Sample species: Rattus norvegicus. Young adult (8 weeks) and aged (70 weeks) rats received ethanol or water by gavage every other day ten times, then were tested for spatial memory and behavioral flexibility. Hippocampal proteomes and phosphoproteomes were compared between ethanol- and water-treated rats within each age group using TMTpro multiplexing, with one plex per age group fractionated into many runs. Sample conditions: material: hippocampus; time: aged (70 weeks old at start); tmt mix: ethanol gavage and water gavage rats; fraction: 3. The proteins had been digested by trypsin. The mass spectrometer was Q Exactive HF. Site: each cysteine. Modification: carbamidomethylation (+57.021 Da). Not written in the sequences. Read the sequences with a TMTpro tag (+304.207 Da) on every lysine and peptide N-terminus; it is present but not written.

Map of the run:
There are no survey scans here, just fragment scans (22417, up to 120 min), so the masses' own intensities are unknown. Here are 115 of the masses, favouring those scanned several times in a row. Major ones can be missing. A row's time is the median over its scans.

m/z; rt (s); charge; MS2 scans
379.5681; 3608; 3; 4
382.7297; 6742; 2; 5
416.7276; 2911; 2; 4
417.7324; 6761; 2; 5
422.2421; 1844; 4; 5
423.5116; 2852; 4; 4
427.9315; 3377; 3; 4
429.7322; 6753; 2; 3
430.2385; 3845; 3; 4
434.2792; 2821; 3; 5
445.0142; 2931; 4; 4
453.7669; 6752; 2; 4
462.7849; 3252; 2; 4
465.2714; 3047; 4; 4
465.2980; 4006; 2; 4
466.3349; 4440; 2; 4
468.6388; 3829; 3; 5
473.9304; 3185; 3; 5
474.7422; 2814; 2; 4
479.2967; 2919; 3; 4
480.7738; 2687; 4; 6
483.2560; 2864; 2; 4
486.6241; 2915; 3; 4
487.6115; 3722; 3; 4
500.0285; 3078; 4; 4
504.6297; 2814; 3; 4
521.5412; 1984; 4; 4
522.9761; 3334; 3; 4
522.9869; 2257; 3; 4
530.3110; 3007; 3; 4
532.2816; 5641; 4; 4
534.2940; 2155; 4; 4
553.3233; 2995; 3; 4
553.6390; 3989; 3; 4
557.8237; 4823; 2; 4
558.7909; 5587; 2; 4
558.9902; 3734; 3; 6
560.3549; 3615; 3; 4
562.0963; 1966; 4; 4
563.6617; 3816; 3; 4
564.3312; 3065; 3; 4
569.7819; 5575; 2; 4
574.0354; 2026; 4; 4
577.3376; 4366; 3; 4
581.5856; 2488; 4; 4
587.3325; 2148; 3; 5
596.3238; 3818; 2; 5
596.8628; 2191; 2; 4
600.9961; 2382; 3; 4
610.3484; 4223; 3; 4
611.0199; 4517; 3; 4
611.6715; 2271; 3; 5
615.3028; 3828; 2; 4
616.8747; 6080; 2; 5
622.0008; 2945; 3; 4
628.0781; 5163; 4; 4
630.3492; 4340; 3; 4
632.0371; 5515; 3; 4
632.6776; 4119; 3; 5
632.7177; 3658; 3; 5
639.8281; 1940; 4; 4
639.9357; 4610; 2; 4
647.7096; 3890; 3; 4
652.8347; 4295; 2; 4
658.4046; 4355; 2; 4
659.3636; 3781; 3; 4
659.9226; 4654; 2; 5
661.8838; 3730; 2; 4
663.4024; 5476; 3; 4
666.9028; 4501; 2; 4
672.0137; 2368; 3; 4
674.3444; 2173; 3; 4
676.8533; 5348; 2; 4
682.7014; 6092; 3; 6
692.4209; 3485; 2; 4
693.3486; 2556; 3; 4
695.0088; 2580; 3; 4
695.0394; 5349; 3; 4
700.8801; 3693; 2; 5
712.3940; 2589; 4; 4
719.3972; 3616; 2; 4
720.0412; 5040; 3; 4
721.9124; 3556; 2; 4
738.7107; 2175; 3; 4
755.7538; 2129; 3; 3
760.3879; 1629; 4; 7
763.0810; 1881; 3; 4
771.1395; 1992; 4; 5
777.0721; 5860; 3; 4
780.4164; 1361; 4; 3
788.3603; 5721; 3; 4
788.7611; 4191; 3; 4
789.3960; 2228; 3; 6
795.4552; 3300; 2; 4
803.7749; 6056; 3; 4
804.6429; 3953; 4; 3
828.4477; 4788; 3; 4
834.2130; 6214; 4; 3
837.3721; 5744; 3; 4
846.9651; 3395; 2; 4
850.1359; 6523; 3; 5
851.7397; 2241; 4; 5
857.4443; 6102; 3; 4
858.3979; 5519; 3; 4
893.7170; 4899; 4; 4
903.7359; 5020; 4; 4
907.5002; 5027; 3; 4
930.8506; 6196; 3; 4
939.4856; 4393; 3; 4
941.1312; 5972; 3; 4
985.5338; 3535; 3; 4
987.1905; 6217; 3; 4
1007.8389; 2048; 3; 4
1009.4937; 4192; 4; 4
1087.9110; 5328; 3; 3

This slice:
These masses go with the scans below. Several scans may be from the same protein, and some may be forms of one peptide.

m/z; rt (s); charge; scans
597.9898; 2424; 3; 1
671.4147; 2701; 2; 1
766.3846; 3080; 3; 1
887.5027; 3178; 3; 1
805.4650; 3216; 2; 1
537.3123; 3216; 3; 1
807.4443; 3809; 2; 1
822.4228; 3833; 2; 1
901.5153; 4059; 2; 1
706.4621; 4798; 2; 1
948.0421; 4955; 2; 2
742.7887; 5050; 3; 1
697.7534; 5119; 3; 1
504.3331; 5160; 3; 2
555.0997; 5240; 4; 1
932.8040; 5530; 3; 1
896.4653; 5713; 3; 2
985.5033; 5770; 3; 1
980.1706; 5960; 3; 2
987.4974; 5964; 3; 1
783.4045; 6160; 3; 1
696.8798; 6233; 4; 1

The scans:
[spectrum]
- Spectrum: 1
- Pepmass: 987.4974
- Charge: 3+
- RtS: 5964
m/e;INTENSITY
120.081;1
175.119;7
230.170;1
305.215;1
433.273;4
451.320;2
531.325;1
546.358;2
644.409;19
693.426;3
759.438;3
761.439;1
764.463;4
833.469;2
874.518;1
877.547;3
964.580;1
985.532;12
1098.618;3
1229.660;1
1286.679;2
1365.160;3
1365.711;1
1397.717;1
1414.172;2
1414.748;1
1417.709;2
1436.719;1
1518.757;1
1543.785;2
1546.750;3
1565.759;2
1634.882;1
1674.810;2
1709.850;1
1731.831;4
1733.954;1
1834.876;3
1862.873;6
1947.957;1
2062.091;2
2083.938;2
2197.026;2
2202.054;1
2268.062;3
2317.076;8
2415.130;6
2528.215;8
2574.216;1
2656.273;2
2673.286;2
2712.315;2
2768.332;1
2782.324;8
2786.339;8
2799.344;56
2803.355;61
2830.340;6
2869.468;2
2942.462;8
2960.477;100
Annotated peaks:
ion	m/z
y1	175.119
y5	531.325
y6	644.409
y7	759.438
y9	985.532
y10	1098.618
y11	1229.660
y12	1286.679
y13	1414.748
y14	1543.785
y19	2083.938
y20	2197.026
y21	2268.062
y22	2415.130
y23	2528.215
b1	433.273
b2	546.358
b3	693.426
b4	764.463
b5	877.547
b6	964.580
b10	1417.709
b11	1546.750
b12	1674.810
b13	1731.831
b14	1862.873
b17	2202.054
b18	2317.076
b21	2574.216
b22	2673.286
y13-17	1397.717
b22-17	2656.273
a11	1518.757
a14	1834.876
prec	2960.477
F immonium	120.081
intact tag	305.215
Ranking:
  QLFALSCAAEEQGMLPEDLSGVIR with a sodium ion in place of a proton (+21.982 Da) (unlocalised) (confidence 90%)

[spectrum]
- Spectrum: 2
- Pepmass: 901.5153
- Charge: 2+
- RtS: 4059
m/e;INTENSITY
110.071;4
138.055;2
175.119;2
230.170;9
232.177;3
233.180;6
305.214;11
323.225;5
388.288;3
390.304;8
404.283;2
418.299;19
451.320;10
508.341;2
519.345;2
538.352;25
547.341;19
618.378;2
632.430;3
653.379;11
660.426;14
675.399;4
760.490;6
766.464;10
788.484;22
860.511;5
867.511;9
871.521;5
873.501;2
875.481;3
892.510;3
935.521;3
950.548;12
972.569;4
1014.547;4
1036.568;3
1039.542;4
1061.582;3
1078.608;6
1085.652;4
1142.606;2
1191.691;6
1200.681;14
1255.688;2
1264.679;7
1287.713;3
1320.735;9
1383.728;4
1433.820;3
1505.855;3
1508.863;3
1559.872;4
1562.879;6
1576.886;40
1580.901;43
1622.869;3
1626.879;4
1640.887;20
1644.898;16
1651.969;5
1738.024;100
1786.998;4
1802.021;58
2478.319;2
Annotated peaks:
ion	m/z
y1	451.320
y2	538.352
y3	653.379
y4	766.464
y5	867.511
y6	1014.547
y7	1142.606
y8	1255.688
b1	418.299
b2	547.341
b3	660.426
b4	788.484
b5	935.521
b6	1036.568
b8	1264.679
y6-64	950.548
y7-64	1078.608
y8-64	1191.691
y9-64	1320.735
b5-64	871.521
b6-64	972.569
b7-64	1085.652
b8-64	1200.681
b9-64	1287.713
a1	390.304
a2	519.345
a3	632.430
a4	760.490
prec-18^2	892.510
prec	1802.021
intact tag	305.214
Ranking:
  IELQM[+15.9949]TLDSK (confidence 99%)

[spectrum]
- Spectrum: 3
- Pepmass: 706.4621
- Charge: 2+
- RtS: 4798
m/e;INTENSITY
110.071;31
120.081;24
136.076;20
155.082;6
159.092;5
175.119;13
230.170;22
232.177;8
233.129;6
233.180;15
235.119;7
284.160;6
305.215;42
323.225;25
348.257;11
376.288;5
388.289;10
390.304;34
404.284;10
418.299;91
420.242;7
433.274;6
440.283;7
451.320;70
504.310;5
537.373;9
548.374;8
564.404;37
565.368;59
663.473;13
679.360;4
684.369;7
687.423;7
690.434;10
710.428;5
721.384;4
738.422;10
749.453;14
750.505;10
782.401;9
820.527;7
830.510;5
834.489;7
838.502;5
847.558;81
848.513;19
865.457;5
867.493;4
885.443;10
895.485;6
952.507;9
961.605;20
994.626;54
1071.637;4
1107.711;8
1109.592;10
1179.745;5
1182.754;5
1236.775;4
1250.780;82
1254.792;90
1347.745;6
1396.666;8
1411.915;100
Annotated peaks:
ion	m/z
y1	451.320
y2	564.404
y3	663.473
y4	750.505
y5	847.558
y6	994.626
b1	418.299
b2	565.368
b4	749.453
b5	848.513
b6	961.605
b5-18	830.510
a1	390.304
a2	537.373
a5	820.527
prec	1411.915
int PSV	284.160
F immonium	120.081
intact tag	305.215
Ranking:
  IFPSVIK (confidence 99%)

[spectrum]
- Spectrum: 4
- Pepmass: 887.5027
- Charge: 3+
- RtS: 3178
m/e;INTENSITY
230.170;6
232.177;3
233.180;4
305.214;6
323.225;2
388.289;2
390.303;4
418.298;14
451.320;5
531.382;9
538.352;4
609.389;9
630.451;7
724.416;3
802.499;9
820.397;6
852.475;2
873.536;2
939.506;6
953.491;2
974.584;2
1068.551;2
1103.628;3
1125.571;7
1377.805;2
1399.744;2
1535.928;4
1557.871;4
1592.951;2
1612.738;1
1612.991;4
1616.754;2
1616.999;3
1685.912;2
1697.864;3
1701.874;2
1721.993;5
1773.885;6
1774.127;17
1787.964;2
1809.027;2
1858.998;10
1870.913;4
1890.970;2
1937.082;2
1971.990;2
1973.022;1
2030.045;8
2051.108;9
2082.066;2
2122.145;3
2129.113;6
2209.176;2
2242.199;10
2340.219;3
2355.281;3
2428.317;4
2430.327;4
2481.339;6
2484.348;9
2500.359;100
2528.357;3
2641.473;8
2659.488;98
Annotated peaks:
ion	m/z
y1	451.320
y2	538.352
y3	609.389
y4	724.416
y5	852.475
y6	939.506
y7	1068.551
y8	1125.571
y9	1557.871
y11	1787.964
y12	1858.998
b1	418.298
b2	531.382
b3	630.451
b5	802.499
b6	873.536
b7	974.584
b8	1103.628
b9	1535.928
b10	1592.951
b11	1721.993
b12	1809.027
b13	1937.082
a1	390.303
intact tag	305.214
Ranking:
  IIVGDATEKGESQDASK (confidence 99%)

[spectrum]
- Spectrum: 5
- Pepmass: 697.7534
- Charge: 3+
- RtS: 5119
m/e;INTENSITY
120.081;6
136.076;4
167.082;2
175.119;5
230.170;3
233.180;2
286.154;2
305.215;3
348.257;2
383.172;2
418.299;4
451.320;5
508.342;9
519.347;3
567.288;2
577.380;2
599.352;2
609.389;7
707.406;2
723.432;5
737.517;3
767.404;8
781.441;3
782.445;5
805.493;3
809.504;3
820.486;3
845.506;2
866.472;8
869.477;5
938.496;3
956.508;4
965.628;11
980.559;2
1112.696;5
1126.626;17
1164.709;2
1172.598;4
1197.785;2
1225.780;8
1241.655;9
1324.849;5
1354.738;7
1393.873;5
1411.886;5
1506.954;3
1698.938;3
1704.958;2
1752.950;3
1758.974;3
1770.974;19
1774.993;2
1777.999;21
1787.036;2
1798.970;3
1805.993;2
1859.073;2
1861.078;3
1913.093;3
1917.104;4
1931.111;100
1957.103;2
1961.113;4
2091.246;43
Annotated peaks:
ion	m/z
y1	175.119
y4	567.288
y6	767.404
y7	866.472
y9	1126.626
y10	1241.655
y11	1354.738
b1	737.517
b3	965.628
b4	1112.696
b5	1225.780
b6	1324.849
b7	1411.886
y2-17	286.154
b7-18	1393.873
b8-18	1506.954
a5	1197.785
prec	2091.246
F immonium	120.081
Y immonium	136.076
intact tag	305.215
Ranking:
  KLDFLVSIYTQR (confidence 99%)

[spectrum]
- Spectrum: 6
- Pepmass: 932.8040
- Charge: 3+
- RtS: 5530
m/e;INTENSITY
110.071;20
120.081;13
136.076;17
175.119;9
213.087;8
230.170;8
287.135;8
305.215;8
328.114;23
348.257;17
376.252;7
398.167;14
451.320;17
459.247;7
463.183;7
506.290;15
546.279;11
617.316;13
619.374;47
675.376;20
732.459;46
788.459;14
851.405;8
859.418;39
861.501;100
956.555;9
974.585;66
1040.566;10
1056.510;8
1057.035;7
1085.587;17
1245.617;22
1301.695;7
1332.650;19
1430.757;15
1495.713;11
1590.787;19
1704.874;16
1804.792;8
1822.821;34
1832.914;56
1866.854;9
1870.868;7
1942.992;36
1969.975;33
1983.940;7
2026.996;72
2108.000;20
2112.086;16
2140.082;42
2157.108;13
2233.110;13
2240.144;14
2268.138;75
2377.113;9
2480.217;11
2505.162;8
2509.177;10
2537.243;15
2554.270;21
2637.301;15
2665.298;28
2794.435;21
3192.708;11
Annotated peaks:
ion	m/z
y1	175.119
y3	459.247
y4	546.279
y5	617.316
y7	859.418
y9	1085.587
y10	1245.617
y11	1332.650
y12	1495.713
y15	1822.821
b2	506.290
b3	619.374
b4	732.459
b5	861.501
b6	974.585
b9	1301.695
b17-18	2233.110
int PD	213.087
int QAS	287.135
int PDD	328.114
H immonium	110.071
F immonium	120.081
Y immonium	136.076
intact tag	305.215
Ranking:
  NSLIELPDDYSCLLNQASHFR (confidence 99%)

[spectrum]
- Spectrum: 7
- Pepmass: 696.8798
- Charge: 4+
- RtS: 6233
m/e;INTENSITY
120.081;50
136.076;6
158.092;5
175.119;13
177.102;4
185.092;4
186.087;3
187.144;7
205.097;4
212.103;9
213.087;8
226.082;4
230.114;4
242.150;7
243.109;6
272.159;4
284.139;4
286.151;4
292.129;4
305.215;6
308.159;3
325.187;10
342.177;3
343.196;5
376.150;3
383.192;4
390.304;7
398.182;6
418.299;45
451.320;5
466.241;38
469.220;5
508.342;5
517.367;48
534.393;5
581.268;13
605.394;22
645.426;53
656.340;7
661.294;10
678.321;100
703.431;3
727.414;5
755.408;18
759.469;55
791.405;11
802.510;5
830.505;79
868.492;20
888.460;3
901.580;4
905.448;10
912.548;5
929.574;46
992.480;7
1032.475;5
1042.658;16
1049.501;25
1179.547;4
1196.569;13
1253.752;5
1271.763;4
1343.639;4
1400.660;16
Annotated peaks:
ion	m/z
y1	175.119
y3	466.241
y4	581.268
y5	678.321
y6	791.405
y7	905.448
y8	992.480
y9	1049.501
y10	1196.569
y11	1343.639
y12	1400.660
b1	418.299
b2	517.367
b3	645.426
b4	759.469
b5	830.505
b6	929.574
b7	1042.658
b9	1271.763
y1-17	158.092
y2-17	286.151
y5-17	661.294
y9-17	1032.475
y10-17	1179.547
b6-17	912.548
b9-18	1253.752
a1	390.304
a5	802.510
a6	901.580
int GF-28	177.102
int PD-28	185.092
int NA	186.087
int GF	205.097
int QT-18	212.103
int PD	213.087
int QT	230.114
int IQ	242.150
int QN	243.109
int TIG	272.159
int YQ	292.129
int NLP	325.187
int VQN	342.177
int IQT	343.196
int PDY	376.150
F immonium	120.081
Y immonium	136.076
intact tag	305.215
Ranking:
  IVQNAVIQTIGFFGSNLPDYQR (confidence 99%)

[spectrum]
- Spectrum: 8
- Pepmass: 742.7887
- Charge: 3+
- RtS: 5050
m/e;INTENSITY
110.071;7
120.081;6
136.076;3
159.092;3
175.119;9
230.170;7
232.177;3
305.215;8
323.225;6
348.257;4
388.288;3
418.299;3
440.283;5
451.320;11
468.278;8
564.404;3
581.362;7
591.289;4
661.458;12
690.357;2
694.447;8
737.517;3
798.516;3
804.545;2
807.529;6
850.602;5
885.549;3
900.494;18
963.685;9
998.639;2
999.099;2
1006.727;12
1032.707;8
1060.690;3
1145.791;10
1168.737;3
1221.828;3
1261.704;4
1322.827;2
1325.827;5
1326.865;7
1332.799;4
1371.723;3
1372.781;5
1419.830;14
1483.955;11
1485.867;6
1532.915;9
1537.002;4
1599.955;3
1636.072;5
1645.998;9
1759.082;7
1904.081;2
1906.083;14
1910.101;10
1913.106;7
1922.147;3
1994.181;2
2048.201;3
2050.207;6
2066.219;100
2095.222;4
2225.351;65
Annotated peaks:
ion	m/z
y1	175.119
y4	591.289
y5	690.357
y7	900.494
y8	1332.799
y9	1419.830
y10	1532.915
y11	1645.998
y12	1759.082
b1	468.278
b2	581.362
b3	694.447
b4	807.529
b6	1326.865
b8	1537.002
b9	1636.072
a1	440.283
Y immonium	136.076
W immonium	159.092
intact tag	305.215
Ranking:
  YILISKPLVWTER (confidence 99%)

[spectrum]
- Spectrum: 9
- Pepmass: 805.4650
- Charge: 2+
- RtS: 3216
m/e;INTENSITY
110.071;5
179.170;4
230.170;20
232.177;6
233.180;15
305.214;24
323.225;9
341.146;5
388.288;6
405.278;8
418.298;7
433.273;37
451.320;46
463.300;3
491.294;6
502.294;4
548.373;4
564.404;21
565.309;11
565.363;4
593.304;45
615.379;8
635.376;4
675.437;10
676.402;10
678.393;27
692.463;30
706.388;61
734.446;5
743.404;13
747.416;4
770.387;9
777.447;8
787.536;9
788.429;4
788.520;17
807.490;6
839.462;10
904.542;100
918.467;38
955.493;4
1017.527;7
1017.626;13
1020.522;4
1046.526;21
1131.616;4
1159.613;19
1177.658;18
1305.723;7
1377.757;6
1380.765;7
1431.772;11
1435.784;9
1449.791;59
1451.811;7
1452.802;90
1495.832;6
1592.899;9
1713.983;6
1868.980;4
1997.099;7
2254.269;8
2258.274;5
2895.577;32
Annotated peaks:
ion	m/z
y1	451.320
y2	564.404
y3	692.463
y4	807.490
y5	904.542
y6	1017.626
y7	1177.658
b1	433.273
b2	593.304
b3	706.388
b5	918.467
b6	1046.526
b7	1159.613
y3-17	675.437
a1	405.278
a2	565.309
a3	678.393
a7	1131.616
int PDQ	341.146
intact tag	305.214
Ranking:
  QCLPDQLK (confidence 99%)

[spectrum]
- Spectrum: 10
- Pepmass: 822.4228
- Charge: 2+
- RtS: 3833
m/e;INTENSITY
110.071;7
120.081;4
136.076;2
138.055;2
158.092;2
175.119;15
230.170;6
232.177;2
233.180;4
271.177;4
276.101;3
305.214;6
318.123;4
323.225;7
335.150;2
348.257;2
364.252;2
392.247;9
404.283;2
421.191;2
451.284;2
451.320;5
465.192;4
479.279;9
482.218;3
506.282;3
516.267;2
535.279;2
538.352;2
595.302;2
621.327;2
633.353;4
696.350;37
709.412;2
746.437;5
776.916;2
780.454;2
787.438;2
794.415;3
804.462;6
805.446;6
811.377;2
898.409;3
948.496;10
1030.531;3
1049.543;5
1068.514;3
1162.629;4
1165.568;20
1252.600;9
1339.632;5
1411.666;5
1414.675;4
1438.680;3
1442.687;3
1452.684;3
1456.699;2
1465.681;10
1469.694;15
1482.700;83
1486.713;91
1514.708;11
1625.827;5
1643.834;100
Annotated peaks:
ion	m/z
y1	175.119
y2	335.150
y3	482.218
y4	595.302
y5	696.350
y6	811.377
y7	898.409
y9	1068.514
y10	1165.568
y11	1252.600
b1	392.247
b2	479.279
b4	633.353
b5	746.437
b7	948.496
b8	1049.543
b9	1162.629
y1-17	158.092
y2-17	318.123
y3-17	465.192
a1	364.252
a2	451.284
prec	1643.834
int IFC	421.191
F immonium	120.081
intact tag	305.214
Ranking:
  SSPGLSDTIFCR (confidence 99%)

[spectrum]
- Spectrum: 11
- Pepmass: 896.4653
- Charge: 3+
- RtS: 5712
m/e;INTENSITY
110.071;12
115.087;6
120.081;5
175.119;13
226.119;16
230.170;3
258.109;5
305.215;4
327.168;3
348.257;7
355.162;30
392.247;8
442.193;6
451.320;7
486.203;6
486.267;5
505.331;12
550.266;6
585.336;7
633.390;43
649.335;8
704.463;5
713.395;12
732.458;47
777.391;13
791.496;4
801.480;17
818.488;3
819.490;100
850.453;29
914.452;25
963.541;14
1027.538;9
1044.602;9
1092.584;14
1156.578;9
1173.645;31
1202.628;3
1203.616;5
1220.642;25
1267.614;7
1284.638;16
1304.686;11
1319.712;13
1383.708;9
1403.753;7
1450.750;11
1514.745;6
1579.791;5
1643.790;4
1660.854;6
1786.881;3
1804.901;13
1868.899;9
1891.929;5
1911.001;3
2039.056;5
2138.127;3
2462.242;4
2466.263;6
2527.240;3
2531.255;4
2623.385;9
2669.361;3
Annotated peaks:
ion	m/z
y1	175.119
y4	550.266
y5	649.335
y6	777.391
y7	914.452
y8	1027.538
y9	1156.578
y10	1284.638
y11	1383.708
y12	1514.745
y13	1643.790
y15	1868.899
b1	392.247
b2	505.331
b3	633.390
b4	732.458
b5	819.490
b7	1044.602
b8	1173.645
b9	1304.686
b10	1403.753
b12	1660.854
b14	1911.001
b15	2039.056
b16	2138.127
y4-64	486.267
y5-64	585.336
y6-64	713.395
y7-64	850.453
y8-64	963.541
y9-64	1092.584
y10-64	1220.642
y10-17	1267.614
y11-64	1319.712
y12-64	1450.750
y13-64	1579.791
y15-64	1804.901
y16-64	1891.929
b5-18	801.480
a4	704.463
a5	791.496
int PQ	226.119
int QE	258.109
int PQE	355.162
int SPQE	442.193
int PQEM	486.203
H immonium	110.071
intact tag	305.215
Ranking:
  SLQVSPQEMVQEIHQVLM[+15.9949]DR (confidence 99%)

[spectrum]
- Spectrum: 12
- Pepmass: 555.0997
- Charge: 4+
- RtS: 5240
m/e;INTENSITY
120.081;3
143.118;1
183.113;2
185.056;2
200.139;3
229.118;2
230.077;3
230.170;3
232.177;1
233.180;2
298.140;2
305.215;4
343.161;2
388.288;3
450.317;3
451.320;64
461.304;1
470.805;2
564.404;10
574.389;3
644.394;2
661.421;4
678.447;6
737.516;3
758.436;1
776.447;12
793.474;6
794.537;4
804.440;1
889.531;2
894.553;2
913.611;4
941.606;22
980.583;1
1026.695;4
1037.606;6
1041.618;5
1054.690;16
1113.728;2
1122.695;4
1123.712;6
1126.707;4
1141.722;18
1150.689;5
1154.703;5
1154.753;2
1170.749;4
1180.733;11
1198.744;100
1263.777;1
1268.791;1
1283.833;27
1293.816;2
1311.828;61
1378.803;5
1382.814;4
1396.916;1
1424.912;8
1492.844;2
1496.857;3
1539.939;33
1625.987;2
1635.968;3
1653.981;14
Annotated peaks:
ion	m/z
y1	451.320
y2	564.404
y3	678.447
y4	793.474
b1	737.516
b2	794.537
b3	941.606
b4	1054.690
b5	1141.722
b6	1198.744
b7	1311.828
b8	1424.912
b9	1539.939
b10	1653.981
y3-17	661.421
y4-17	776.447
y5-17	889.531
b5-18	1123.712
b6-18	1180.733
b7-18	1293.816
b10-18	1635.968
a3	913.611
a4	1026.695
a5	1113.728
a6	1170.749
a7	1283.833
a8	1396.916
a10	1625.987
int LD	229.118
int DN	230.077
int LDN	343.161
F immonium	120.081
intact tag	305.215
Ranking:
  KGFLSGLLDNIK (confidence 99%)

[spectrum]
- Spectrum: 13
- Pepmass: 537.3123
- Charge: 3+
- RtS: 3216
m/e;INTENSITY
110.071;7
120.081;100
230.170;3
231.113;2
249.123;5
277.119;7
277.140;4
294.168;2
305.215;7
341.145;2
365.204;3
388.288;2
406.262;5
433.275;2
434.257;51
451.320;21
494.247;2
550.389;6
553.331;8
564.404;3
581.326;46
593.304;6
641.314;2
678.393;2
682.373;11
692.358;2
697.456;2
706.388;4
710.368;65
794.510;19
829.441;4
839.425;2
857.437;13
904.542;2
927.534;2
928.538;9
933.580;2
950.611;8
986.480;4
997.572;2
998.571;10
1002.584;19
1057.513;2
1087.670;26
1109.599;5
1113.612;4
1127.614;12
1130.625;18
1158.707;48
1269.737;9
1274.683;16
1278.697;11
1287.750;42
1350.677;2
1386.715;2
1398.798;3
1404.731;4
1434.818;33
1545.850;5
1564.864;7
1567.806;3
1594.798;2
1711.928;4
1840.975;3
The same neutral mass as scan 9, in a different charge state and at about the same time. The peaks in common include scan 9's b1, b2, b3, y1, y2 and y5.
Annotated peaks:
ion	m/z
y1	451.320
y2	564.404
y5	904.542
b1	433.275
b2	593.304
b3	706.388
a3	678.393
intact tag	305.215
Ranking:
  QCLPDQLK (confidence 90%)
Probably co-isolated: EFEFEAHRPFVK/4 at m/z 536.80, with y2 550.389, b2 581.326, y3 697.456, b3 710.368, y4 794.510, b4 857.437, y5 950.611, b5 986.480, b6 1057.513, y6 1087.670, y7 1158.707, y8 1287.750, b8 1350.677, y9 1434.818, b10 1594.798

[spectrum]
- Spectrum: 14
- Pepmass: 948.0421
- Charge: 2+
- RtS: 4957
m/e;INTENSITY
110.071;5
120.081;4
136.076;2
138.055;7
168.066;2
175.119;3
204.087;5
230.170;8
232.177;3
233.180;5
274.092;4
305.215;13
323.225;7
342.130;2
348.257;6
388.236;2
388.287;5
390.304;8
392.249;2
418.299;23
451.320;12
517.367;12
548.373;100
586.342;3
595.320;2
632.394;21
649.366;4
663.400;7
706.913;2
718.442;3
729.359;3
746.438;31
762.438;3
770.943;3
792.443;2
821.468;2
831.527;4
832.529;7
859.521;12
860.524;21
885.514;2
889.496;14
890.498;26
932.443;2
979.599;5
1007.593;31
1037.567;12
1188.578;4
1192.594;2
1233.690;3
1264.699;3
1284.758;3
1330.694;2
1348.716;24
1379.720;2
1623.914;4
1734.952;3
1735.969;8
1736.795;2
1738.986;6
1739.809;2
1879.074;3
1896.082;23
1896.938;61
Annotated peaks:
ion	m/z
y1	451.320
y2	548.373
y3	663.400
y4	792.443
y5	889.496
b1	418.299
b2	517.367
b3	632.394
b4	746.438
b5	859.521
b9-17	1330.694
a1	390.304
a4	718.442
a5	831.527
int PED	342.130
F immonium	120.081
intact tag	305.215
Ranking:
  LVDNIFPEDPK (confidence 99%)

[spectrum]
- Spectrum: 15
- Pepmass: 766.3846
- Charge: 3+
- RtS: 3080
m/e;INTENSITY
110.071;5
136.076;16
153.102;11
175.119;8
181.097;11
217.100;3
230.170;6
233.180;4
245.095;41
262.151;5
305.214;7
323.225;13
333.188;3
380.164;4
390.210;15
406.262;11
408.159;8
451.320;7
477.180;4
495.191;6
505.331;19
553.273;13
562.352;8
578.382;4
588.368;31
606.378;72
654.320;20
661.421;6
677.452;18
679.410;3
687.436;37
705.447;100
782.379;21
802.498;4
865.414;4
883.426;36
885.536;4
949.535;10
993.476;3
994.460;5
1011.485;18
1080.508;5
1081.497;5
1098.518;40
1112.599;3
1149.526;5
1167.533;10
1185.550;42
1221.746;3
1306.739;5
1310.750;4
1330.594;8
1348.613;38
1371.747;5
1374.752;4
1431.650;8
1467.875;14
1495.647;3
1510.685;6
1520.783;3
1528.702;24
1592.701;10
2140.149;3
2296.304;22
Annotated peaks:
ion	m/z
y1	175.119
y2	262.151
y3	333.188
y4	390.210
y5	553.273
y6	654.320
y7	782.379
y8	883.426
y9	1011.485
y10	1098.518
y11	1185.550
y12	1348.613
y13	1495.647
y14	1592.701
b1	406.262
b2	505.331
b3	606.378
b4	705.447
b5	802.498
b6	949.535
b7	1112.599
y8-18	865.414
y9-18	993.476
y9-17	994.460
y10-18	1080.508
y10-17	1081.497
y11-18	1167.533
y12-18	1330.594
y13-64	1431.650
y14-64	1528.702
b3-18	588.368
b4-18	687.436
b6-64	885.536
a3	578.382
a4	677.452
int PM[+15.9949]-28	217.100
int PM[+15.9949]	245.095
int PM[+15.9949]Y	408.159
int PM[+15.9949]YS	495.191
Y immonium	136.076
intact tag	305.214
Ranking:
  TVTVPM[+15.9949]YSSQTQTYGASR (confidence 99%)

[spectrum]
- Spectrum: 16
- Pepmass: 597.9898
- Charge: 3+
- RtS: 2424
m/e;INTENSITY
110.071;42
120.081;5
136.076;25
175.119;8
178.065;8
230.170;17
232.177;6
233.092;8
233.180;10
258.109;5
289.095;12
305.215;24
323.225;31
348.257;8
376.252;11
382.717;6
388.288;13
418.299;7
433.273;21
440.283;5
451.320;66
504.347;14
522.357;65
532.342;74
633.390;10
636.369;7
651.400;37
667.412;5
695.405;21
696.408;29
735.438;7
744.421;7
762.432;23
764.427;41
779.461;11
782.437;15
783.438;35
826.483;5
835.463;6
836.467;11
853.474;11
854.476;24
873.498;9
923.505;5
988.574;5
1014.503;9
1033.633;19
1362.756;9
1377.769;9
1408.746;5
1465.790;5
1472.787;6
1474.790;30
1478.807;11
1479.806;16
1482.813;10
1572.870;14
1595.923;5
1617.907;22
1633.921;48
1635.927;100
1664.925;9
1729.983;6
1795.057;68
Annotated peaks:
ion	m/z
y1	451.320
y2	522.357
y3	651.400
y4	779.461
b1	376.252
b2	433.273
b3	532.342
b4	695.405
b5	782.437
b6	853.474
y3-18	633.390
y4-17	762.432
b5-18	764.427
b6-18	835.463
a1	348.257
a3	504.347
a4	667.412
Y immonium	136.076
intact tag	305.215
Ranking:
  AGVYSACQEAK (confidence 99%)

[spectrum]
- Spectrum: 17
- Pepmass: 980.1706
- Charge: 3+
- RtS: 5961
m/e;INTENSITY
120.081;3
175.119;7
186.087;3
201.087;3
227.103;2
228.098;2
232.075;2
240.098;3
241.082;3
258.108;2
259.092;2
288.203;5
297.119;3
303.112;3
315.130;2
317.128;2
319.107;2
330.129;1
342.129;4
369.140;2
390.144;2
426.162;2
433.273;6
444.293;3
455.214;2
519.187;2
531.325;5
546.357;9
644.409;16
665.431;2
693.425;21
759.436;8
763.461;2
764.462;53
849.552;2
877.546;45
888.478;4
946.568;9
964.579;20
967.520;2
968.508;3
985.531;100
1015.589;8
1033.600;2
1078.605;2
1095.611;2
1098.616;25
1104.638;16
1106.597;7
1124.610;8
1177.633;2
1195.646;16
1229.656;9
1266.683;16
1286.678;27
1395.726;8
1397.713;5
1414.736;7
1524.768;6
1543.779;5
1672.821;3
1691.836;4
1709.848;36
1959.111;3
Relative to scan 1, the neutral mass is about 21.98 Da lighter. Recurring here: scan 1's y6, y7, y9, y10, y11, y12, y13 and y14. Shifted by that mass: that scan's b10 to 1395.726, b11 to 1524.768, b13 to 1709.848.
Annotated peaks:
ion	m/z
y1	175.119
y2	288.203
y4	444.293
y5	531.325
y6	644.409
y7	759.436
y8	888.478
y9	985.531
y10	1098.616
y11	1229.656
y12	1286.678
y13	1414.736
y14	1543.779
y15	1672.821
b1	433.273
b2	546.357
b3	693.425
b4	764.462
b5	877.546
b6	964.579
b7	1124.610
b8	1195.646
b9	1266.683
b10	1395.726
b11	1524.768
b13	1709.848
y9-18	967.520
y9-17	968.508
y13-17	1397.713
b6-18	946.568
b7-18	1106.597
b8-18	1177.633
b13-18	1691.836
a3	665.431
a5	849.552
int QG	186.087
int AE	201.087
int PE	227.103
int CA	232.075
int EQ-18	240.098
int EE-18	241.082
int EQ	258.108
int EE	259.092
int EQG-18	297.119
int CAA	303.112
int EQG	315.130
int QGM	317.128
int SCA	319.107
int AEE	330.129
int PED	342.129
int SCAA	390.144
int LPED	455.214
F immonium	120.081
Ranking:
  QLFALSCAAEEQGMLPEDLSGVIR (confidence 99%)

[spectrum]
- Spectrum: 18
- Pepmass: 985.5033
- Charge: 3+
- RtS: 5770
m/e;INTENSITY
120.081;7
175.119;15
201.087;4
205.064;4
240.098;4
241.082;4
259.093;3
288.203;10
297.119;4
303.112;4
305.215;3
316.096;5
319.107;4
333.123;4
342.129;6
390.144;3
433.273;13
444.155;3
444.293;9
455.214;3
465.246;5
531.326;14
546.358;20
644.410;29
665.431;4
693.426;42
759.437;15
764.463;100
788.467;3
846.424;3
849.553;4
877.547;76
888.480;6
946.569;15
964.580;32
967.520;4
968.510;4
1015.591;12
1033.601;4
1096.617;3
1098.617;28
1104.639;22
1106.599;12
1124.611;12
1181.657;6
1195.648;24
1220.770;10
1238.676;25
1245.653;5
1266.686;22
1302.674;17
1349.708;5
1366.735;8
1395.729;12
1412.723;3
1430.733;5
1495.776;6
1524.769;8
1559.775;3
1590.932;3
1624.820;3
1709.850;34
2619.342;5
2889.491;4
Against scan 17, the neutral mass is about 16.00 Da heavier. Recurring here: scan 17's y1, y2, y4, y5, y6, y7, y8 and y10. Moved by the same mass: scan 17's y11 to 1245.653, y12 to 1302.674, y13 to 1430.733, y14 to 1559.775.
Annotated peaks:
ion	m/z
y1	175.119
y2	288.203
y4	444.293
y5	531.326
y6	644.410
y7	759.437
y8	888.480
y10	1098.617
y11	1245.653
y12	1302.674
y13	1430.733
y14	1559.775
b1	433.273
b2	546.358
b3	693.426
b4	764.463
b5	877.547
b6	964.580
b7	1124.611
b8	1195.648
b9	1266.686
b10	1395.729
b11	1524.769
b13	1709.850
y9-18	967.520
y9-17	968.510
y11-64	1181.657
y12-64	1238.676
y13-64	1366.735
y13-18	1412.723
y14-64	1495.776
y15-64	1624.820
b6-18	946.569
b7-18	1106.599
a3	665.431
a5	849.553
a7	1096.617
int AE	201.087
int GM[+15.9949]	205.064
int EE-18	241.082
int EE	259.093
int CAA	303.112
int SCA	319.107
int QGM[+15.9949]	333.123
int PED	342.129
int SCAA	390.144
int LPED	455.214
F immonium	120.081
intact tag	305.215
Ranking:
  QLFALSCAAEEQGM[+15.9949]LPEDLSGVIR (confidence 99%)

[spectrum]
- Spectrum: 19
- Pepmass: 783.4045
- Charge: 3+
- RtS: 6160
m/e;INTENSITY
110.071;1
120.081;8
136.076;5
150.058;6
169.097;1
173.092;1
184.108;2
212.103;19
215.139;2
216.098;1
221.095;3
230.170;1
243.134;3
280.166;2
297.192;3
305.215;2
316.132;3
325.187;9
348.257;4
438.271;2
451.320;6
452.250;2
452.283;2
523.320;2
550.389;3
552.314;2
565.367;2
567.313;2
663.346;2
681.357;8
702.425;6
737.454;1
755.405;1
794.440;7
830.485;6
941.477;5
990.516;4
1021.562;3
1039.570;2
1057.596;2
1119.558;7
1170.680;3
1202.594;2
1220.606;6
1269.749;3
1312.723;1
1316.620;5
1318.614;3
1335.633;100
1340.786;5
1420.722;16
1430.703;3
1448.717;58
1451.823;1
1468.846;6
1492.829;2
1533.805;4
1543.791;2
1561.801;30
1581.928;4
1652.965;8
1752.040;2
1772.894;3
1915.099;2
Annotated peaks:
ion	m/z
y1	150.058
y2	221.095
b1	452.283
b2	565.367
b3	702.425
b4	830.485
b5	990.516
b6	1119.558
b7	1220.606
b8	1335.633
b9	1448.717
b10	1561.801
b12	1772.894
b7-18	1202.594
b8-17	1318.614
b9-18	1430.703
b10-18	1543.791
a9	1420.722
a10	1533.805
int PN-28	184.108
int PN	212.103
int LE-28	215.139
int LE	243.134
int IPN	325.187
int IIPN	438.271
int PNILE	567.313
H immonium	110.071
F immonium	120.081
intact tag	305.215
Ranking:
  FLHQCETDIIPNILEAM (confidence 99%)

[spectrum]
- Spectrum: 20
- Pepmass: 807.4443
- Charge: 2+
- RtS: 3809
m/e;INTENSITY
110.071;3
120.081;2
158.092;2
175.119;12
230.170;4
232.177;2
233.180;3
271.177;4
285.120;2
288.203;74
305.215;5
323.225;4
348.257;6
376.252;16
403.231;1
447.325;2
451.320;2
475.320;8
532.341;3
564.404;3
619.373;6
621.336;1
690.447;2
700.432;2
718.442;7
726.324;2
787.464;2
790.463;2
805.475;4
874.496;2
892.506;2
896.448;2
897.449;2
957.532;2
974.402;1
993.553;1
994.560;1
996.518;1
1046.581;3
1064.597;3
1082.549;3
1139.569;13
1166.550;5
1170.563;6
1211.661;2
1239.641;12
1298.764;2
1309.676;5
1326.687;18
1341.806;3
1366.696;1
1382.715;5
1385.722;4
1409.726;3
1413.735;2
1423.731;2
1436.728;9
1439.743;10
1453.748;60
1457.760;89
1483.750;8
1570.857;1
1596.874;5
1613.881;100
Annotated peaks:
ion	m/z
y1	175.119
y2	288.203
y3	403.231
y5	621.336
y8	896.448
y10	1082.549
y11	1139.569
b1	376.252
b2	475.320
b3	532.341
b4	619.373
b5	718.442
b6	805.475
b7	892.506
b8	993.553
b9	1064.597
b10	1211.661
b11	1326.687
y1-17	158.092
y2-17	271.177
b5-18	700.432
b6-18	787.464
b7-18	874.496
b9-18	1046.581
a1	348.257
a2	447.325
a5	690.447
prec	1613.881
F immonium	120.081
intact tag	305.215
y8 M+1	897.449
b8 M+1	994.560
Ranking:
  AVGSVSSTAFDIR (confidence 99%)

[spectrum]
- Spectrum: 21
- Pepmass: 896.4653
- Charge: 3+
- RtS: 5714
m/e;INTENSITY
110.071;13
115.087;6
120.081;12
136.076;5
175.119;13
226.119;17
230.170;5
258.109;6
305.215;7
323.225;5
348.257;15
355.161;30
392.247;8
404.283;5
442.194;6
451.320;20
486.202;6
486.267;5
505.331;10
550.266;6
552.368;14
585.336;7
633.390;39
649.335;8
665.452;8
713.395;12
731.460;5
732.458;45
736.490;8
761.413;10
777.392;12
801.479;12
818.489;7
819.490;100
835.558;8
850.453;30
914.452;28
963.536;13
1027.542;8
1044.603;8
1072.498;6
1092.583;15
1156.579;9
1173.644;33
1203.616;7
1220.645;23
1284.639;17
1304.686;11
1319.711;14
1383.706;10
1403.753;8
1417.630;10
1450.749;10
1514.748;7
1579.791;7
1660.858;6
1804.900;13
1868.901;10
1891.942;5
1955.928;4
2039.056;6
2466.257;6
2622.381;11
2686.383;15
Same precursor as scan 11 and at about the same time. Shared peaks include scan 11's y6, y7, y8, y9, y10, y11, y12 and y15.
Annotated peaks:
ion	m/z
y1	175.119
y4	550.266
y5	649.335
y6	777.392
y7	914.452
y8	1027.542
y9	1156.579
y10	1284.639
y11	1383.706
y12	1514.748
y15	1868.901
y16	1955.928
b1	392.247
b2	505.331
b3	633.390
b4	732.458
b5	819.490
b7	1044.603
b8	1173.644
b9	1304.686
b10	1403.753
b12	1660.858
b15	2039.056
y4-64	486.267
y5-64	585.336
y6-64	713.395
y7-64	850.453
y8-64	963.536
y9-64	1092.583
y10-64	1220.645
y11-64	1319.711
y12-64	1450.749
y13-64	1579.791
y15-64	1804.900
y16-64	1891.942
b5-18	801.479
int PQ	226.119
int QE	258.109
int PQE	355.161
int SPQE	442.194
int PQEM	486.202
H immonium	110.071
intact tag	305.215
Ranking:
  SLQVSPQEMVQEIHQVLM[+15.9949]DR (confidence 99%)

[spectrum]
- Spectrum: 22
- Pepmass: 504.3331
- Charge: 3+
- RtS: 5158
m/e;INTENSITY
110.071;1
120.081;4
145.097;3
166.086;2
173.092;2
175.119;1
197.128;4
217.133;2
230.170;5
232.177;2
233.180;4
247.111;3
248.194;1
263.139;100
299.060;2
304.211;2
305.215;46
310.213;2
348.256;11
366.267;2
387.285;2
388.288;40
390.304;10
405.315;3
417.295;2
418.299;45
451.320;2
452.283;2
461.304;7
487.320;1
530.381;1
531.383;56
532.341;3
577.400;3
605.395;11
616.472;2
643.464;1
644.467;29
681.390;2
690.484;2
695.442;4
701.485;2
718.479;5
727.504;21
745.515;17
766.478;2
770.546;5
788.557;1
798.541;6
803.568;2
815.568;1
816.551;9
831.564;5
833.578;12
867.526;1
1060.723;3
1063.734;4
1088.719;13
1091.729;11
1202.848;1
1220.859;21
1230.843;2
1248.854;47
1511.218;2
Annotated peaks:
ion	m/z
y1	166.086
y2	263.139
y3	695.442
y4	766.478
y5	867.526
b1	418.299
b2	531.383
b3	644.467
b4	745.515
b5	816.551
b6	1248.854
b4-18	727.504
b5-18	798.541
b6-18	1230.843
a1	390.304
a3	616.472
a5	788.557
a6	1220.859
int TA-28	145.097
int TA	173.092
int TAK	605.395
int LTAK	718.479
F immonium	120.081
intact tag	305.215
Ranking:
  IILTAKPF (confidence 99%)

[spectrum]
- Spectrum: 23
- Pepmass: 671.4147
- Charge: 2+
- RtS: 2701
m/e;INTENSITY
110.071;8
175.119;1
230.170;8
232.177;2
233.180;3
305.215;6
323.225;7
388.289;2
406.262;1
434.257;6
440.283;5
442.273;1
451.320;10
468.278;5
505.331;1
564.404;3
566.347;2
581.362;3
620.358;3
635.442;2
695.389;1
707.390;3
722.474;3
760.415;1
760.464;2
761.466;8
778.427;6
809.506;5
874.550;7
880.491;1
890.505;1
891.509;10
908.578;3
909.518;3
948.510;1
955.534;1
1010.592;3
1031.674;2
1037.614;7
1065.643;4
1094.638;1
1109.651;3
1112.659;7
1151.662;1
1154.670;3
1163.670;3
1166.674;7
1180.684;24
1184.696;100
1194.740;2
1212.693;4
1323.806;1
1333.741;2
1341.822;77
Annotated peaks:
ion	m/z
y1	451.320
y2	564.404
y3	635.442
y4	722.474
y5	809.506
y6	908.578
b1	434.257
b3	620.358
b4	707.390
b5	778.427
b6	891.509
b5-18	760.415
a1	406.262
a2	505.331
prec	1341.822
intact tag	305.215
Ranking:
  EVSSALK (confidence 90%)

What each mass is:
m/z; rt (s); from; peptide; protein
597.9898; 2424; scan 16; AGVYSACQEAK; Ubr1
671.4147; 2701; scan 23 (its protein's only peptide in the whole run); EVSSALK; Qrsl1 (rests on one peptide)
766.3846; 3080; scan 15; TVTVPM[+15.9949]YSSQTQTYGASR; a variant or close relative of Kcnq2
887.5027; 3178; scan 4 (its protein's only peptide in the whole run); IIVGDATEKGESQDASK; Rbm17 (rests on one peptide)
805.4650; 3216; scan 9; QCLPDQLK; Cnot9
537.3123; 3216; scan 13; QCLPDQLK; Cnot9
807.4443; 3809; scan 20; AVGSVSSTAFDIR; Cluh
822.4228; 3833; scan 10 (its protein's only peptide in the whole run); SSPGLSDTIFCR; Mindy3 (rests on one peptide)
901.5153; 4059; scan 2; IELQM[+15.9949]TLDSK; Rock2
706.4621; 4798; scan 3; IFPSVIK; Ubr1
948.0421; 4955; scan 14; LVDNIFPEDPK; Efr3a
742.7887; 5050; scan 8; YILISKPLVWTER; Ubr1
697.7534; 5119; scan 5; KLDFLVSIYTQR; Kcnq2
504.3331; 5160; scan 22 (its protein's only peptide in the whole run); IILTAKPF; Ganab (rests on one peptide)
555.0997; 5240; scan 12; KGFLSGLLDNIK; Timm44
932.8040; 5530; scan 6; NSLIELPDDYSCLLNQASHFR; Ubr1
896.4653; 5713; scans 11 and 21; SLQVSPQEMVQEIHQVLM[+15.9949]DR; Cluh
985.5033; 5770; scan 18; QLFALSCAAEEQGM[+15.9949]LPEDLSGVIR; Gnai2
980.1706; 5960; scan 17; QLFALSCAAEEQGMLPEDLSGVIR; Gnai2
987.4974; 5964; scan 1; QLFALSCAAEEQGMLPEDLSGVIR and a sodium ion in place of a proton (+21.982 Da), position not fixed by the fragments; Gnai2
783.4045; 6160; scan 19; FLHQCETDIIPNILEAM; Timm44
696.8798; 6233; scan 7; IVQNAVIQTIGFFGSNLPDYQR; Efr3a

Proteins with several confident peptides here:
- Scans 3, 6, 8 and 16: 4 peptides of E3 ubiquitin-protein ligase (Ubr1, D5MTG9). These scans cover residues 193-199, 273-283, 481-493 and 1600-1620 of its 1757 residues.
- Scans 5 and 15: 2 peptides of Potassium voltage-gated channel subfamily KQT member 2 (Kcnq2, O88943) or of its close relatives.
- Scans 7 and 14: 2 peptides of EFR3 homolog A (Efr3a, A0ABK0LXL3). These scans cover residues 46-56 and 402-423 of its 846 residues.
- Scans 11, 20 and 21: 2 peptides of Clustered mitochondria protein homolog (Cluh, A0A0U1RRV5). These scans cover residues 99-118 and 744-756 of its 1349 residues.
- Scans 12 and 19: 2 peptides of Mitochondrial import inner membrane translocase subunit TIM44 (Timm44, O35094). These scans cover residues 58-69 and 316-332 of its 453 residues.